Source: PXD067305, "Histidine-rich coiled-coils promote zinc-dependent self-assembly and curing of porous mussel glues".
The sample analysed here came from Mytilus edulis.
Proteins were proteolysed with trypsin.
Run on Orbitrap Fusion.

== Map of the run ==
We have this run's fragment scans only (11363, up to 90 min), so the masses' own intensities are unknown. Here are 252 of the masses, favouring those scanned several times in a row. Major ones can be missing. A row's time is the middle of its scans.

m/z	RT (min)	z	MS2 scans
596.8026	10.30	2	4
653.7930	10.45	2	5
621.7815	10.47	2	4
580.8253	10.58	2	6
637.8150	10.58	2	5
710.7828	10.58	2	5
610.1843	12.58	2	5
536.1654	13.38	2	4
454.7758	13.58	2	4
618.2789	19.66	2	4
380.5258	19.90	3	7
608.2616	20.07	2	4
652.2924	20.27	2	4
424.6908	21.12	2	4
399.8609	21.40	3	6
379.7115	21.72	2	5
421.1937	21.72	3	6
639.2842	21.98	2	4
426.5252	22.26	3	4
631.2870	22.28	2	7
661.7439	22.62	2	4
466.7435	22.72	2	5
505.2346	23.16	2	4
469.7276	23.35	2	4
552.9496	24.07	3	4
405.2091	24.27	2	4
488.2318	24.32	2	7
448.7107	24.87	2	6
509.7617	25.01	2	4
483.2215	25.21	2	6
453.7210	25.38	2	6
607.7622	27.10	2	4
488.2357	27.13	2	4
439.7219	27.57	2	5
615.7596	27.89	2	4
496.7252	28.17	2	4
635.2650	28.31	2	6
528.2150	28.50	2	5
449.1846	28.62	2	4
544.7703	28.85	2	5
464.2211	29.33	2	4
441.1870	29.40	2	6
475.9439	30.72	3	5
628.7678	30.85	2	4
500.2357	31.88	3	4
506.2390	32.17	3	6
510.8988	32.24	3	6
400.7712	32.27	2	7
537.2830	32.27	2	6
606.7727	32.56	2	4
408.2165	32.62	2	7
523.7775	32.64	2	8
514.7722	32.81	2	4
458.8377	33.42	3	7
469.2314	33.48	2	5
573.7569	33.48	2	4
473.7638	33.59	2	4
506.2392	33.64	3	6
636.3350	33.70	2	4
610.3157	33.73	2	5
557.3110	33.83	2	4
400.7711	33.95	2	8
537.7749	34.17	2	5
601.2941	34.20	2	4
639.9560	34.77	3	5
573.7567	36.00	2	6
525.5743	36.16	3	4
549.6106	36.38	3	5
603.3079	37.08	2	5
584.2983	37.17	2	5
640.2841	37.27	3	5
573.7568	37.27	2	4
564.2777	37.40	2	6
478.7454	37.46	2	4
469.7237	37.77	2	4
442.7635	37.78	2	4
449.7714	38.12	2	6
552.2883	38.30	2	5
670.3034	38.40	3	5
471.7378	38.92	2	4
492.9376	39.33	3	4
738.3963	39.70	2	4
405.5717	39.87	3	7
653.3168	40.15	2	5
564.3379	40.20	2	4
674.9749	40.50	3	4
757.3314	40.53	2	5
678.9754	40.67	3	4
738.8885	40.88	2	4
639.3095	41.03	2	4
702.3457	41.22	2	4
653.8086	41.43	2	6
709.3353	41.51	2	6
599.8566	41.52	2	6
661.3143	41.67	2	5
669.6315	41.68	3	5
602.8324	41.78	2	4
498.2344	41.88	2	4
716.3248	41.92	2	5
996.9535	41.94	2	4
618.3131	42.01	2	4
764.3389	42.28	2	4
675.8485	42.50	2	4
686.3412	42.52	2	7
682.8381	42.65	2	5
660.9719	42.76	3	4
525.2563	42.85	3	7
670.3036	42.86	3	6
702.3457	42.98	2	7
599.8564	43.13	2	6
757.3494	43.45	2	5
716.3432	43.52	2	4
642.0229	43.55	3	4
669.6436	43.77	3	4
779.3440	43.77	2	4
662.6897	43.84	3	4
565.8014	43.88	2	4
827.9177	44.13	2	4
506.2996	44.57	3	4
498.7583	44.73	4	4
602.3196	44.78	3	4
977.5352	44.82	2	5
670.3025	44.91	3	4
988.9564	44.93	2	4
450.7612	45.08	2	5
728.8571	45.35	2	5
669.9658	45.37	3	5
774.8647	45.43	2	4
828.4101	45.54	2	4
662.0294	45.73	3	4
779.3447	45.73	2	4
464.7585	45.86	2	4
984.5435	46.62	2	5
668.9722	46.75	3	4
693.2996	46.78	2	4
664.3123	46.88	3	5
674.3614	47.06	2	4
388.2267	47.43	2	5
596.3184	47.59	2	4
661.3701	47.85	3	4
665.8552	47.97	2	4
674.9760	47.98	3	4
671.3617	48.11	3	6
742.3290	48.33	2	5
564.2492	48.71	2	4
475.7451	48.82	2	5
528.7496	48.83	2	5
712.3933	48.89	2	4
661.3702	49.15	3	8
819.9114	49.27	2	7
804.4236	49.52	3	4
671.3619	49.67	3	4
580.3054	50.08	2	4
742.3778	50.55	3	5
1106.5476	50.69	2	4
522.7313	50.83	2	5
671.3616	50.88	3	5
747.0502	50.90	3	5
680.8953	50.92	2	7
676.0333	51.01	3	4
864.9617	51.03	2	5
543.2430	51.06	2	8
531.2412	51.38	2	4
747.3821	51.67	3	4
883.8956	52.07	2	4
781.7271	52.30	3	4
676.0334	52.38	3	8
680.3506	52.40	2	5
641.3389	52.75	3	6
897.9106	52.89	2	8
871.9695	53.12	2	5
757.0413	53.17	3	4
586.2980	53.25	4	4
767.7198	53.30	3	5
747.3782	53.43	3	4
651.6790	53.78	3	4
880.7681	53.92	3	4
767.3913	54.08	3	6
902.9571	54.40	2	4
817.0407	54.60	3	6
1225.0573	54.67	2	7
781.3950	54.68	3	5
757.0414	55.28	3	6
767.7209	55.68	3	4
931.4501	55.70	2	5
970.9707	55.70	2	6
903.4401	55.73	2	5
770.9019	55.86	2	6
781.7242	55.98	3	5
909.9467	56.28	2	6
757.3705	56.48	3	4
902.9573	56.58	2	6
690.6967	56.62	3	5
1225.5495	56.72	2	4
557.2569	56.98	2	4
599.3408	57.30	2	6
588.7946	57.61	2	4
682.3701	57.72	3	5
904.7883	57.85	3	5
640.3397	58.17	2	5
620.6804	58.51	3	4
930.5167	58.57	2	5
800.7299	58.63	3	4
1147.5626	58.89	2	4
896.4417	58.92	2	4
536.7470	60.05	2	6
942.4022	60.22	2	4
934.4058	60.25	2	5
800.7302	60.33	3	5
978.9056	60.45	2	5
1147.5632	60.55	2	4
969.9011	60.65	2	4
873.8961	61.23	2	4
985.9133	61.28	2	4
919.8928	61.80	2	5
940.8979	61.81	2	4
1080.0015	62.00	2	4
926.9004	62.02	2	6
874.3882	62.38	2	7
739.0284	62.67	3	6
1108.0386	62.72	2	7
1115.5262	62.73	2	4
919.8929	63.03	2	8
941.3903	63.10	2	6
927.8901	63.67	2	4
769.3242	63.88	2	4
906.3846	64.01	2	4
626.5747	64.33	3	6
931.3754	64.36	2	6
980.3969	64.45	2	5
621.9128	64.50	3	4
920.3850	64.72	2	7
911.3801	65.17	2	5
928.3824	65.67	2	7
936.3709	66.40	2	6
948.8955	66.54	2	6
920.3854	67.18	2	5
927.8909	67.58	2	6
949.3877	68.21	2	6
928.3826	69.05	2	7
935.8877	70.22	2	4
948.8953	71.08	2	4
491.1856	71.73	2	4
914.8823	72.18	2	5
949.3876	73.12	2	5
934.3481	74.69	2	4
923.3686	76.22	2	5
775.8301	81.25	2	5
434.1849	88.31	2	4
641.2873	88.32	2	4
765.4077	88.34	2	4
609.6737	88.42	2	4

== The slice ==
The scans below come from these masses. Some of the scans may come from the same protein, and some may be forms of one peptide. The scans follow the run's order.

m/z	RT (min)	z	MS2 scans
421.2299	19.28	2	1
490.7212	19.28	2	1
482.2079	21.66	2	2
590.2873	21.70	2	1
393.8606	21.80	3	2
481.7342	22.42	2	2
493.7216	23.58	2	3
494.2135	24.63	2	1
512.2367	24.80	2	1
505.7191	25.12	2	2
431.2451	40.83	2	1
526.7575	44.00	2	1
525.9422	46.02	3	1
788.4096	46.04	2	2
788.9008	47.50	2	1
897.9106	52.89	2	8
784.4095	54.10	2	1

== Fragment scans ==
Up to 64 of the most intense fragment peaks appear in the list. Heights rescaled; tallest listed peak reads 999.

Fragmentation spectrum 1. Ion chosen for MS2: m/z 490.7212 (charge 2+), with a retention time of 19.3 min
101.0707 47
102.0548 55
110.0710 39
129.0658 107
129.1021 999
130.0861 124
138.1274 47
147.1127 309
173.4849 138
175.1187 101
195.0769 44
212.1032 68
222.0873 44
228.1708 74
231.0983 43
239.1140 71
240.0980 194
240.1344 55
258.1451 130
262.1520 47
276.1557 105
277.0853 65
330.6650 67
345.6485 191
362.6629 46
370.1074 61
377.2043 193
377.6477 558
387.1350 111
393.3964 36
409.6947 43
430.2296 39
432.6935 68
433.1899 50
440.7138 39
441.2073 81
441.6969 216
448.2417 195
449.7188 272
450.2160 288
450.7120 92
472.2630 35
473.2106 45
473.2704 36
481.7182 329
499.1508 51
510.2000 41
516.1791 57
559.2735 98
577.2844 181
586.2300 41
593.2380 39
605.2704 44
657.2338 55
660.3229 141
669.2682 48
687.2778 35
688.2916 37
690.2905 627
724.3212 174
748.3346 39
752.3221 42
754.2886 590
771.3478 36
Annotated peaks: 147.1127 = y1 +K, 276.1557 = y2 +E, 377.2043 = y3 +T, 448.2417 = y4 +A, 577.2844 = y5 +E, 724.3212 = y6 +M(ox), 362.6629 = y6(2+), 129.1021 = y1-18, 130.0861 = y1-17, 258.1451 = y2-18, 430.2296 = y4-18, 559.2735 = y5-18, 660.3229 = y6-64, 330.6650 = y6-64(2+), 239.1140 = b2-18, 240.0980 = b2-17, 387.1350 = b3-17, 516.1791 = b4-17, 586.2300 = b5-18, 687.2778 = b6-18, 101.0707 = a1, 481.7182 = precursor-18(2+), 102.0548 = imm E
Candidates, best first:
1. QQM(ox)EATEK	0.99
From: Transgelin (MEDL_50287, A0A8S3UAI8)

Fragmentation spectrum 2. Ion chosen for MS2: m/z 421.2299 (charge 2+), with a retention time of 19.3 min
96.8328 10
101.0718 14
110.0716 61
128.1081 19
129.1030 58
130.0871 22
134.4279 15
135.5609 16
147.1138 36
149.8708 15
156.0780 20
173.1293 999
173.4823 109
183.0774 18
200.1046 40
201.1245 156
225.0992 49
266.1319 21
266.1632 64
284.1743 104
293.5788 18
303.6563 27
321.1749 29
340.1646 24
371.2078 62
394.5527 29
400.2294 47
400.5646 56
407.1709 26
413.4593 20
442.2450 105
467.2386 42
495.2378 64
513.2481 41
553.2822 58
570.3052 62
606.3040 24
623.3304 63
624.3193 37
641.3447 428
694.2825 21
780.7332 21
Annotated peaks: 147.1138 = y1 +K, 284.1743 = y2 +H, 371.2078 = y3 +S, 442.2450 = y4 +A, 570.3052 = y5 +Q, 641.3447 = y6 +A, 321.1749 = y6(2+), 201.1245 = b2 +SI, 129.1030 = y1-18, 130.0871 = y1-17, 266.1632 = y2-18, 553.2822 = y5-17, 623.3304 = y6-18, 624.3193 = y6-17, 173.1293 = a2, 200.1046 = internal AQ, 225.0992 = internal SH, 101.0718 = imm Q, 110.0716 = imm H
Candidates, best first:
1. SIAQASHK	0.99
From: PSMD11 (MEDL_53525, A0A8S3U5Z8)

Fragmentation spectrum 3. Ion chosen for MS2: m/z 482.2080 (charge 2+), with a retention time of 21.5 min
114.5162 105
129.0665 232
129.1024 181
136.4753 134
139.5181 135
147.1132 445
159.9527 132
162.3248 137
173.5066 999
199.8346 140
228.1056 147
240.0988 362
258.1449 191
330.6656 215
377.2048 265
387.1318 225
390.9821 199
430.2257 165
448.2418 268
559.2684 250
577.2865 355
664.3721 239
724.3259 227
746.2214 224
Relative to scan 1, this peptide measures about 17.03 Da lighter. Recurring here: that scan's y1, y3, y4, y5 and y6.
Annotated peaks: 147.1132 = y1 +K, 377.2048 = y3 +TE, 448.2418 = y4 +A, 577.2865 = y5 +E, 724.3259 = y6 +M(ox), 240.0988 = b2 +(pyro)-QQ, 387.1318 = b3 +M(ox), 129.1024 = y1-18, 258.1449 = y2-18, 559.2684 = y5-18
Candidates, best first:
1. (pyro)-QQM(ox)EATEK	0.99
From: Transgelin (MEDL_50287, A0A8S3UAI8)

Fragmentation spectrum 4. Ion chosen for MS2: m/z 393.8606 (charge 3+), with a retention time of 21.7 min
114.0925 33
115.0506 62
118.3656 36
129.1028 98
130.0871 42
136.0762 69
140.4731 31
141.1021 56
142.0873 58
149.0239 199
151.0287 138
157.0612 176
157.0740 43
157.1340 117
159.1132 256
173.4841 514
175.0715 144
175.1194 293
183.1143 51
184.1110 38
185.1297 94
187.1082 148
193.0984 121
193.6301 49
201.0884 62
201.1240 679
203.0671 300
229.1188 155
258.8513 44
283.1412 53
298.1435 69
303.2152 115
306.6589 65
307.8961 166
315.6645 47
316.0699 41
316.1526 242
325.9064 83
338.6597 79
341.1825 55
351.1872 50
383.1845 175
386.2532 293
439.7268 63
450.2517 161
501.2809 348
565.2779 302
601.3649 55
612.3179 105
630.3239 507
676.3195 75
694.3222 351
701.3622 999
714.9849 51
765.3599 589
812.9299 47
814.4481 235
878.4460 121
Annotated peaks: 175.1194 = y1 +R, 303.2152 = y2 +K, 450.2517 = y3 +M(ox), 565.2779 = y4 +D, 283.1412 = y4(2+), 694.3222 = y5 +E, 765.3599 = y6 +A, 383.1845 = y6(2+), 878.4460 = y7 +L, 439.7268 = y7(2+), 187.1082 = b2 +VS, 386.2532 = y3-64, 501.2809 = y4-64, 630.3239 = y5-64, 676.3195 = y5-18, 338.6597 = y5-18(2+), 701.3622 = y6-64, 351.1872 = y6-64(2+), 814.4481 = y7-64, 159.1132 = a2, 298.1435 = internal SDL-18, 316.1526 = internal SDL
Candidates, best first:
1. VSDLAEDM(ox)KR	0.99
From: Transgelin (MEDL_50287, A0A8S3UAI8)

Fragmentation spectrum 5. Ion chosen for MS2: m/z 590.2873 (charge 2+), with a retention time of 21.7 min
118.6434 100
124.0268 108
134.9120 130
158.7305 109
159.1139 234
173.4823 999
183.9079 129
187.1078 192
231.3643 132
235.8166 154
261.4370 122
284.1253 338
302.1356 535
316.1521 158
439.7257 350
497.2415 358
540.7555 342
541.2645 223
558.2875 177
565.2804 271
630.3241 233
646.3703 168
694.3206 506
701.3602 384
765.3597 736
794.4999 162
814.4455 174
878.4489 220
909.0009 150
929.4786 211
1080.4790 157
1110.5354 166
The same neutral mass as scan 4, at another charge and at about the same time. The peaks in common include scan 4's b2, y4, y5, y6, y7 and y7(2+).
Annotated peaks: 565.2804 = y4, 694.3206 = y5 +E, 765.3597 = y6 +A, 878.4489 = y7 +L, 439.7257 = y7(2+), 497.2415 = y8(2+) +D, 540.7555 = y9(2+) +S, 187.1078 = b2 +VS, 302.1356 = b3 +D, 630.3241 = y5-64, 701.3602 = y6-64, 814.4455 = y7-64, 929.4786 = y8-64, 284.1253 = b3-18, 159.1139 = a2, 558.2875 = precursor-64(2+), 316.1521 = internal SDL
Candidates, best first:
1. VSDLAEDM(ox)KR	0.99
From: Transgelin (MEDL_50287, A0A8S3UAI8)

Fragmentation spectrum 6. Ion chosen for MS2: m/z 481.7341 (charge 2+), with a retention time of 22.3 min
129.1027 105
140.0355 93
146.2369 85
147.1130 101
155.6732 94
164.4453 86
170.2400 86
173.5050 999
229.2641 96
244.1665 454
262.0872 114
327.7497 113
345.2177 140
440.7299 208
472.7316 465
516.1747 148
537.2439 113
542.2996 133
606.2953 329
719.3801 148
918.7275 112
Annotated peaks: 147.1130 = y1 +K, 244.1665 = y2 +P, 345.2177 = y3 +T, 606.2953 = y5 +NM(ox), 719.3801 = y6 +L, 129.1027 = y1-18, 542.2996 = y5-64, 472.7316 = precursor-18(2+)
Candidates, best first:
1. QDLNM(ox)TPK	0.99
From: Transgelin (MEDL_50287, A0A8S3UAI8)

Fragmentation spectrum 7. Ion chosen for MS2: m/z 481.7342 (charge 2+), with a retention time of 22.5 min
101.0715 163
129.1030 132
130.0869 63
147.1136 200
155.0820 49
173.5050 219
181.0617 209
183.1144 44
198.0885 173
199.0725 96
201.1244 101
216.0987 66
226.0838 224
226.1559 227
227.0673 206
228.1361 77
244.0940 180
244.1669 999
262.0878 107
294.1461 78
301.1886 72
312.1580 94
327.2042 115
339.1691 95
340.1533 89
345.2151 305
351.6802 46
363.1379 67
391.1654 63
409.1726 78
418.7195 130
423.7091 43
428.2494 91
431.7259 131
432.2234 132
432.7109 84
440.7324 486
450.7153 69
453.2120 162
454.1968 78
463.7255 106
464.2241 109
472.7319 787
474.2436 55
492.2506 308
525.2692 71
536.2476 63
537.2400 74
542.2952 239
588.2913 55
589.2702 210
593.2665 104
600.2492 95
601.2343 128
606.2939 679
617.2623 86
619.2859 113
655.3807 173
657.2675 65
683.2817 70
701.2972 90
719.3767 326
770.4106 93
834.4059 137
The same precursor as scan 6 and at about the same time. The peaks in common include scan 6's y1, y2, y3, y5 and y6.
Annotated peaks: 147.1136 = y1 +K, 244.1669 = y2 +P, 345.2151 = y3 +T, 492.2506 = y4 +M(ox), 606.2939 = y5 +N, 719.3767 = y6 +L, 834.4059 = y7 +D, 244.0940 = b2 +QD, 129.1030 = y1-18, 130.0869 = y1-17, 226.1559 = y2-18, 327.2042 = y3-18, 428.2494 = y4-64, 474.2436 = y4-18, 542.2952 = y5-64, 589.2702 = y5-17, 655.3807 = y6-64, 351.6802 = y6-17(2+), 770.4106 = y7-64, 226.0838 = b2-18, 227.0673 = b2-17, 339.1691 = b3-18, 340.1533 = b3-17, 453.2120 = b4-18, 454.1968 = b4-17, 600.2492 = b5-18, 601.2343 = b5-17, 701.2972 = b6-18, 101.0715 = a1, 216.0987 = a2, 472.7319 = precursor-18(2+), 228.1361 = internal LN, 262.0878 = internal NM(ox), 363.1379 = internal NM(ox)T
Candidates, best first:
1. QDLNM(ox)TPK	0.99
From: Transgelin (MEDL_50287, A0A8S3UAI8)

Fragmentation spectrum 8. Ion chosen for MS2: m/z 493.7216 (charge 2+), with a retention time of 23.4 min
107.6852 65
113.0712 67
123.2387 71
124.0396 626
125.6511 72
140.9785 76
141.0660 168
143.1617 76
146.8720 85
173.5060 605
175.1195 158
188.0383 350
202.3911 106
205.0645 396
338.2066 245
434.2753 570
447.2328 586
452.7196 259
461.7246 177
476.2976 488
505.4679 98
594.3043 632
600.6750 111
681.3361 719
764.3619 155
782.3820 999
Annotated peaks: 175.1195 = y1 +R, 447.2328 = y4 +GSQ, 594.3043 = y5 +F, 681.3361 = y6 +S, 782.3820 = y7 +T, 205.0645 = b2 +GM(ox), 141.0660 = b2-64, 461.7246 = precursor-64(2+)
Candidates, best first:
1. GM(ox)TSFGSQR	0.99
From: Transgelin (MEDL_50287, A0A8S3UAI8)

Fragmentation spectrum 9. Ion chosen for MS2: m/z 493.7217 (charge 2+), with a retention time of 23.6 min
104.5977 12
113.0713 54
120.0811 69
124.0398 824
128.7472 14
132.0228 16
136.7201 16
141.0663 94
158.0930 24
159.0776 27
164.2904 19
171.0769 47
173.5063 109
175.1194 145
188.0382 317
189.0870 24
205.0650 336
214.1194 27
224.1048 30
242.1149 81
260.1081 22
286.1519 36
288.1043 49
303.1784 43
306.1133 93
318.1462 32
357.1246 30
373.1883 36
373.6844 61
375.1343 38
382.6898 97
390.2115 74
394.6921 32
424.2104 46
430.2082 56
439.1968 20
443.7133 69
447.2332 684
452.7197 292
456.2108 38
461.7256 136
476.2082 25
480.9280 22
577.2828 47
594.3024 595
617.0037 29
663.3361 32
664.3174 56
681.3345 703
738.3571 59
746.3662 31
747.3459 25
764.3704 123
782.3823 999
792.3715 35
The same precursor as scan 8 and at about the same time. Recurring here: scan 8's b2, y1, y4, y5, y6 and y7.
Annotated peaks: 175.1194 = y1 +R, 303.1784 = y2 +Q, 390.2115 = y3 +S, 447.2332 = y4 +G, 594.3024 = y5 +F, 681.3345 = y6 +S, 782.3823 = y7 +T, 205.0650 = b2 +GM(ox), 306.1133 = b3 +T, 158.0930 = y1-17, 286.1519 = y2-17, 373.1883 = y3-17, 430.2082 = y4-17, 764.3704 = y7-18, 382.6898 = y7-18(2+), 456.2108 = y8-18(2+), 141.0663 = b2-64, 242.1149 = b3-64, 288.1043 = b3-18, 375.1343 = b4-18, 461.7256 = precursor-64(2+), 171.0769 = internal TS-18, 189.0870 = internal TS, 120.0811 = imm F
Candidates, best first:
1. GM(ox)TSFGSQR	0.99
From: Transgelin (MEDL_50287, A0A8S3UAI8)

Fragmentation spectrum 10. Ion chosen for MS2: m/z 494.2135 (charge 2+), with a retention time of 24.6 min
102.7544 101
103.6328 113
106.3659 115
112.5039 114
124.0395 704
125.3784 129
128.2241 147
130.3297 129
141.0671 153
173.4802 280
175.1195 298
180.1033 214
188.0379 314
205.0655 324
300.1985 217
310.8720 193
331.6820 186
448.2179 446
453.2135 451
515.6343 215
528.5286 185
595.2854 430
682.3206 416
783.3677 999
Relative to scan 9, this peptide measures about 0.98 Da heavier. The peaks in common include that scan's b2 and y1. Moved by the same mass: scan 9's y4 to 448.2179, y5 to 595.2854, y6 to 682.3206, y7 to 783.3677.
Annotated peaks: 175.1195 = y1 +R, 448.2179 = y4 +GSQ(deam), 595.2854 = y5 +F, 682.3206 = y6 +S, 783.3677 = y7 +T, 205.0655 = b2 +GM(ox), 141.0671 = b2-64
Candidates, best first:
1. GM(ox)TSFGSQ(deam)R	0.95
From: Transgelin (MEDL_50287, A0A8S3UAI8)

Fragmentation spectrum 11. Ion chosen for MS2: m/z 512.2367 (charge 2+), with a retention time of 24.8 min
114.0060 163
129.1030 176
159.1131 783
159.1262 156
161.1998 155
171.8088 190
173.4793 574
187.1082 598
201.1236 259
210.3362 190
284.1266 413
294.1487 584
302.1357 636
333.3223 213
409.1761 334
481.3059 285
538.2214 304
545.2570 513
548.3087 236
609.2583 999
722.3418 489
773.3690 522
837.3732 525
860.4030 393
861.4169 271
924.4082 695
Compared with scan 4, the neutral mass is about 156.10 Da lighter. Recurring here: that scan's b2. Shifted by that mass: that scan's y3 to 294.1487 (y2 here), y4 to 409.1761 (y3 here), y5 to 538.2214 (y4 here), y6 to 609.2583 (y5 here), y7 to 722.3418 (y6 here).
Annotated peaks: 294.1487 = y2 +M(ox)K, 409.1761 = y3 +D, 538.2214 = y4 +E, 609.2583 = y5 +A, 722.3418 = y6 +L, 837.3732 = y7 +D, 924.4082 = y8 +S, 187.1082 = b2 +VS, 302.1357 = b3 +D, 129.1030 = y1-18, 545.2570 = y5-64, 773.3690 = y7-64, 860.4030 = y8-64, 284.1266 = b3-18, 159.1131 = a2
Candidates, best first:
1. VSDLAEDM(ox)K	0.99
From: Transgelin (MEDL_50287, A0A8S3UAI8)

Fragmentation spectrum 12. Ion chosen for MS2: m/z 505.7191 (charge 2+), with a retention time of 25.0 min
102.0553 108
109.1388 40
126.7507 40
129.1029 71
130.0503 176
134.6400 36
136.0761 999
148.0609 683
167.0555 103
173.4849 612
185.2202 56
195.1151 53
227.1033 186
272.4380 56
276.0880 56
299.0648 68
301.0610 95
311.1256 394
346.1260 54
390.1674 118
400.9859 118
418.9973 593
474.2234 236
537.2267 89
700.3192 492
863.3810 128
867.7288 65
Annotated peaks: 148.0609 = y1 +E, 311.1256 = y2 +Y, 537.2267 = y4 +PE, 474.2234 = b4, 700.3192 = b6 +PE, 863.3810 = b7 +Y, 130.0503 = y1-18, 227.1033 = internal EP, 346.1260 = internal TDE, 390.1674 = internal PEY, 102.0553 = imm E, 136.0761 = imm Y
Candidates, best first:
1. KTDEPEYE	0.90
From: Transgelin (MEDL_50287, A0A8S3UAI8)

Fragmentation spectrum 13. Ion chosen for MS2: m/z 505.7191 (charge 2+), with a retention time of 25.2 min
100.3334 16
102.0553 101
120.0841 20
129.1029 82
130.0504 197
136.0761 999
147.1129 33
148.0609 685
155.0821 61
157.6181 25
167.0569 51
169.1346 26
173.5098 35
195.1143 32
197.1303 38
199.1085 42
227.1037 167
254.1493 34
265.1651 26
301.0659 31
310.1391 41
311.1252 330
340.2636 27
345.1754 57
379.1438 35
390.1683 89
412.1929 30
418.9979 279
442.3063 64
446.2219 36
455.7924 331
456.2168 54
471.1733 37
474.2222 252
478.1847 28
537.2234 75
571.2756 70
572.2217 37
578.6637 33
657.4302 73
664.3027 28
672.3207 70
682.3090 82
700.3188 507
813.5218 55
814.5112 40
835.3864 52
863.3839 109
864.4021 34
Same precursor as scan 12 and at about the same time. Shared peaks include that scan's b4, b6, b7, y1, y2 and y4.
Annotated peaks: 148.0609 = y1 +E, 311.1252 = y2 +Y, 537.2234 = y4 +PE, 345.1754 = b3 +KTD, 474.2222 = b4 +E, 571.2756 = b5 +P, 700.3188 = b6 +E, 863.3839 = b7 +Y, 130.0504 = y1-18, 682.3090 = b6-18, 672.3207 = a6, 835.3864 = a7, 199.1085 = internal EP-28, 227.1037 = internal EP, 390.1683 = internal PEY, 471.1733 = internal DEPE, 102.0553 = imm E, 136.0761 = imm Y
Candidates, best first:
1. KTDEPEYE	0.98
From: Transgelin (MEDL_50287, A0A8S3UAI8)

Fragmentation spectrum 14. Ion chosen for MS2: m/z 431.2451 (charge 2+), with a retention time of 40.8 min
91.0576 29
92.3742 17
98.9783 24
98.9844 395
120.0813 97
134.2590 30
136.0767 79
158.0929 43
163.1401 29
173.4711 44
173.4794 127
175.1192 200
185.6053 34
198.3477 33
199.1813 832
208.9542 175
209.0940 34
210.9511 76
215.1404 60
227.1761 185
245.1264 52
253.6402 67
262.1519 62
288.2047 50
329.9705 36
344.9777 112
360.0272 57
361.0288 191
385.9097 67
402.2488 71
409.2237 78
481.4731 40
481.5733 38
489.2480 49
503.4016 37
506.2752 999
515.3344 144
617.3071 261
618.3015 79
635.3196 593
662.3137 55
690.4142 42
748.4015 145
Annotated peaks: 175.1192 = y1 +R, 262.1519 = y2 +S, 409.2237 = y3 +F, 506.2752 = y4 +P, 253.6402 = y4(2+), 635.3196 = y5 +E, 748.4015 = y6 +I, 227.1761 = b2 +II, 158.0929 = y1-17, 245.1264 = y2-17, 489.2480 = y4-17, 617.3071 = y5-18, 199.1813 = a2, 120.0813 = imm F
Candidates, best first:
1. IIEPFSR	0.99
From: PSMD11 (MEDL_53525, A0A8S3U5Z8)

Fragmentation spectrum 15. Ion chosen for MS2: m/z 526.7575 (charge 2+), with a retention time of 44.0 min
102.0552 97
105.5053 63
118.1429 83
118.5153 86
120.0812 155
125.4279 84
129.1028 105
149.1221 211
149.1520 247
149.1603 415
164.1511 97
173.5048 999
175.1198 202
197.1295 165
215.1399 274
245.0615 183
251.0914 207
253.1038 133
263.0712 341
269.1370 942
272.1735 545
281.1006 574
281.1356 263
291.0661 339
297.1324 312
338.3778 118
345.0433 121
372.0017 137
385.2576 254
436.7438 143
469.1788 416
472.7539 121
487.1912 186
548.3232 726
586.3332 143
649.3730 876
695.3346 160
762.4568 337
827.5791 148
Annotated peaks: 175.1198 = y1 +R, 272.1735 = y2 +P, 385.2576 = y3 +I, 548.3232 = y4 +Y, 649.3730 = y5 +T, 762.4568 = y6 +I, 291.0661 = b2 +EC(cm), 487.1912 = b4-18, 102.0552 = a1, 263.0712 = a2
Candidates, best first:
1. EC(cm)ITYIPR	0.99
From: Metalloendopeptidase (MEDL_10202, A0A8S3QJ41)

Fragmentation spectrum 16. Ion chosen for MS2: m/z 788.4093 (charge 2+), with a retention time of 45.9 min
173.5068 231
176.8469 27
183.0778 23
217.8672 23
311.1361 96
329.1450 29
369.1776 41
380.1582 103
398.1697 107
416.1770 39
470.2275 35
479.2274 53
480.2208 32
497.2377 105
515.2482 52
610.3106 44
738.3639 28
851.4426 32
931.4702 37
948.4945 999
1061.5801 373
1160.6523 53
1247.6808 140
Annotated peaks: 738.3639 = y6, 851.4426 = y7 +L, 948.4945 = y8 +P, 1061.5801 = y9 +I, 1160.6523 = y10 +V, 1247.6808 = y11 +S, 329.1450 = b3 +EAQ, 416.1770 = b4 +S, 515.2482 = b5 +V, 931.4702 = y8-17, 183.0778 = b2-18, 311.1361 = b3-18, 398.1697 = b4-18, 497.2377 = b5-18
Candidates, best first:
1. EAQSVIPLQYGTNR	0.90
From: Transgelin (MEDL_50287, A0A8S3UAI8)

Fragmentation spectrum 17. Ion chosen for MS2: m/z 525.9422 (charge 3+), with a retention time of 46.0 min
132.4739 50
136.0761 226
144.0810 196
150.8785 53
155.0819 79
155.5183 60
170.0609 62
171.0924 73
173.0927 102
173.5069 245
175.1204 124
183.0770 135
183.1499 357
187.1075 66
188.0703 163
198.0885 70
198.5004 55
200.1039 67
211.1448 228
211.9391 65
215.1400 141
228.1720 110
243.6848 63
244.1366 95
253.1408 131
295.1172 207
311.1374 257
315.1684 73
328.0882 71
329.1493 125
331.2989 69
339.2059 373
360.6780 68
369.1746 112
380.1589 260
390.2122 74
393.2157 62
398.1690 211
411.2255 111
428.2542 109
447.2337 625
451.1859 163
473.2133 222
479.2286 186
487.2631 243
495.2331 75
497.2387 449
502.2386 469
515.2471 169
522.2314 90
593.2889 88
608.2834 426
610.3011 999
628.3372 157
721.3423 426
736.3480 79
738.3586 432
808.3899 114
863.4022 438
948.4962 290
Same neutral mass as scan 16, in a different charge state and at about the same time. The peaks in common include scan 16's b3, b5, y6 and y8.
Annotated peaks: 175.1204 = y1 +R, 390.2122 = y3 +TN, 447.2337 = y4 +G, 610.3011 = y5 +Y, 738.3586 = y6 +Q, 948.4962 = y8 +PL, 329.1493 = b3 +EAQ, 515.2471 = b5 +SV, 628.3372 = b6 +I, 360.6780 = y6-18(2+), 183.0770 = b2-18, 311.1374 = b3-18, 398.1690 = b4-18, 497.2387 = b5-18, 173.0927 = a2, 315.1684 = internal QSV, 339.2059 = internal PLQ, 428.2542 = internal QSVI, 136.0761 = imm Y
Candidates, best first:
1. EAQSVIPLQYGTNR	0.99
From: Transgelin (MEDL_50287, A0A8S3UAI8)

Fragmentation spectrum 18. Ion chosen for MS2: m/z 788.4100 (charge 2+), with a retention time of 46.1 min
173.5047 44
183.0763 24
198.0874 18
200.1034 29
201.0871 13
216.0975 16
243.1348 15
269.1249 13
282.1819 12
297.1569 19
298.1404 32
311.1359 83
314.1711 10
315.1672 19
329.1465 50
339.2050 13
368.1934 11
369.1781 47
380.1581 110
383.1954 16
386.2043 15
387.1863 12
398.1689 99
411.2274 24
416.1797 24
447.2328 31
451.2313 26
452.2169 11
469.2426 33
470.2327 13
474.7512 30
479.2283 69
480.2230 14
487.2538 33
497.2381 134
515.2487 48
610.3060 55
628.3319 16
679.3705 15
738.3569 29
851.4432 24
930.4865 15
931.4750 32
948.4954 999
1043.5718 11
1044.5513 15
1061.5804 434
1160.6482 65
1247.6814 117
Same neutral mass as scan 17, at another charge and at about the same time. Shared peaks include scan 17's b3, b5, b6, y4, y6 and y8.
Annotated peaks: 447.2328 = y4, 738.3569 = y6 +QY, 851.4432 = y7 +L, 948.4954 = y8 +P, 474.7512 = y8(2+), 1061.5804 = y9 +I, 1160.6482 = y10 +V, 1247.6814 = y11 +S, 201.0871 = b2 +EA, 329.1465 = b3 +Q, 416.1797 = b4 +S, 515.2487 = b5 +V, 628.3319 = b6 +I, 930.4865 = y8-18, 931.4750 = y8-17, 1043.5718 = y9-18, 1044.5513 = y9-17, 679.3705 = y12-18(2+), 183.0763 = b2-18, 311.1359 = b3-18, 398.1689 = b4-18, 497.2381 = b5-18, 487.2538 = a5, 198.0874 = internal QS-18, 200.1034 = internal AQ, 216.0975 = internal QS, 297.1569 = internal QSV-18, 315.1672 = internal QSV, 339.2050 = internal PLQ, 386.2043 = internal AQSV
Candidates, best first:
1. EAQSVIPLQYGTNR	0.99
From: Transgelin (MEDL_50287, A0A8S3UAI8)

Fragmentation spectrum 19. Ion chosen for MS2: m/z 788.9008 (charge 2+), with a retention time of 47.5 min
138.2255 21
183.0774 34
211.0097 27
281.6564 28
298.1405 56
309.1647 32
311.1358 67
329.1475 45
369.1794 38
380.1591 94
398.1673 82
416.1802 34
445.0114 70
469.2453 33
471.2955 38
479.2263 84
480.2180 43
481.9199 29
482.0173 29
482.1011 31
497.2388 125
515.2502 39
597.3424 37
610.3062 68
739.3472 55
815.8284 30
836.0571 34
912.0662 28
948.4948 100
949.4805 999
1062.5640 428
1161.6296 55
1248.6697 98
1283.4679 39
Against scan 18, the neutral mass is about 0.98 Da heavier. Recurring here: that scan's b3, b4 and b5. Shifted by that mass: scan 18's y6 to 739.3472, y8 to 949.4805, y9 to 1062.5640, y10 to 1161.6296, y11 to 1248.6697.
Annotated peaks: 739.3472 = y6, 949.4805 = y8 +PL, 1062.5640 = y9 +I, 1161.6296 = y10 +V, 1248.6697 = y11 +S, 329.1475 = b3 +EAQ, 416.1802 = b4 +S, 515.2502 = b5 +V, 183.0774 = b2-18, 311.1358 = b3-18, 398.1673 = b4-18, 497.2388 = b5-18
Candidates, best first:
1. EAQSVIPLQ(deam)YGTNR	0.85
From: Transgelin (MEDL_50287, A0A8S3UAI8)

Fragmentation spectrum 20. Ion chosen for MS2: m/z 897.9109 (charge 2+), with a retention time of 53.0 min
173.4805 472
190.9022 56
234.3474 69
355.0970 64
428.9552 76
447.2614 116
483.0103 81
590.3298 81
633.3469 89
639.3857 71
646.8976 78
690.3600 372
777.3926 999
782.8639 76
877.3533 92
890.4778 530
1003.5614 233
Annotated peaks: -
Candidates, best first: no peptide assigned

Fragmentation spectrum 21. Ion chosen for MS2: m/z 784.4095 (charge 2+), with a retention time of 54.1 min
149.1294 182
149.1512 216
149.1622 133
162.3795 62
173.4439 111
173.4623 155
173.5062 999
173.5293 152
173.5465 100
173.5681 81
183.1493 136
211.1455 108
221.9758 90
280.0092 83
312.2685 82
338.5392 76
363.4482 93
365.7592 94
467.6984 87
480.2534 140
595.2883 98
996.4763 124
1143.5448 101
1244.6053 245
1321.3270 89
Annotated peaks: 480.2534 = y4, 595.2883 = y5 +N(deam), 996.4763 = y9, 1143.5448 = y10 +F, 1244.6053 = y11 +T, 211.1455 = b2 +IP, 183.1493 = a2
Candidates, best first:
1. IPITFTNSVN(deam)GFTR	0.90
From: Metalloendopeptidase (MEDL_10202, A0A8S3QJ41)

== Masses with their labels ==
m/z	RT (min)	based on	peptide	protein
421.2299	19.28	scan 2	SIAQASHK	PSMD11 (A0A8S3U5Z8)
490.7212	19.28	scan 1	QQM(ox)EATEK	Transgelin (A0A8S3UAI8)
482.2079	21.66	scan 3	(pyro)-QQM(ox)EATEK	Transgelin (A0A8S3UAI8)
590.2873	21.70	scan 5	VSDLAEDM(ox)KR	Transgelin (A0A8S3UAI8)
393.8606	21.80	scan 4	VSDLAEDM(ox)KR	Transgelin (A0A8S3UAI8)
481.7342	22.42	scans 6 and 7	QDLNM(ox)TPK	Transgelin (A0A8S3UAI8)
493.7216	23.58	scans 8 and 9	GM(ox)TSFGSQR	Transgelin (A0A8S3UAI8)
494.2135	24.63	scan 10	GM(ox)TSFGSQ(deam)R	Transgelin (A0A8S3UAI8)
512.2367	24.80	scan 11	VSDLAEDM(ox)K	Transgelin (A0A8S3UAI8)
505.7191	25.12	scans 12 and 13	KTDEPEYE	Transgelin (A0A8S3UAI8)
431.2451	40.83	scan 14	IIEPFSR	PSMD11 (A0A8S3U5Z8)
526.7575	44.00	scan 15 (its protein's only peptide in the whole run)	EC(cm)ITYIPR	Metalloendopeptidase (A0A8S3QJ41) (rests on one peptide)
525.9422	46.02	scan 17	EAQSVIPLQYGTNR	Transgelin (A0A8S3UAI8)
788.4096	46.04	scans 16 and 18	EAQSVIPLQYGTNR	Transgelin (A0A8S3UAI8)
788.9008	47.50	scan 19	EAQSVIPLQ(deam)YGTNR	Transgelin (A0A8S3UAI8)
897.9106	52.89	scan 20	unlabelled	-
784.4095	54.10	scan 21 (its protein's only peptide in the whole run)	IPITFTNSVN(deam)GFTR	Metalloendopeptidase (A0A8S3QJ41) (rests on one peptide)

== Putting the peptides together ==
- Scans 1, 3, 4, 5, 6, 7, 8, 9, 10, 11, 12, 13, 16, 17, 18 and 19: 7 peptides of Transgelin (MEDL_50287, A0A8S3UAI8). These scans cover residues 358-371, 377-385, 392-409 and 416-431 of its 431 residues.
- Scans 2 and 14: 2 peptides of PSMD11 (MEDL_53525, A0A8S3U5Z8). These scans cover residues 230-237 and 279-285 of its 363 residues.
- Scans 15 and 21: 2 peptides of Metalloendopeptidase (MEDL_10202, A0A8S3QJ41). These scans cover residues 37-50 and 70-77 of its 381 residues.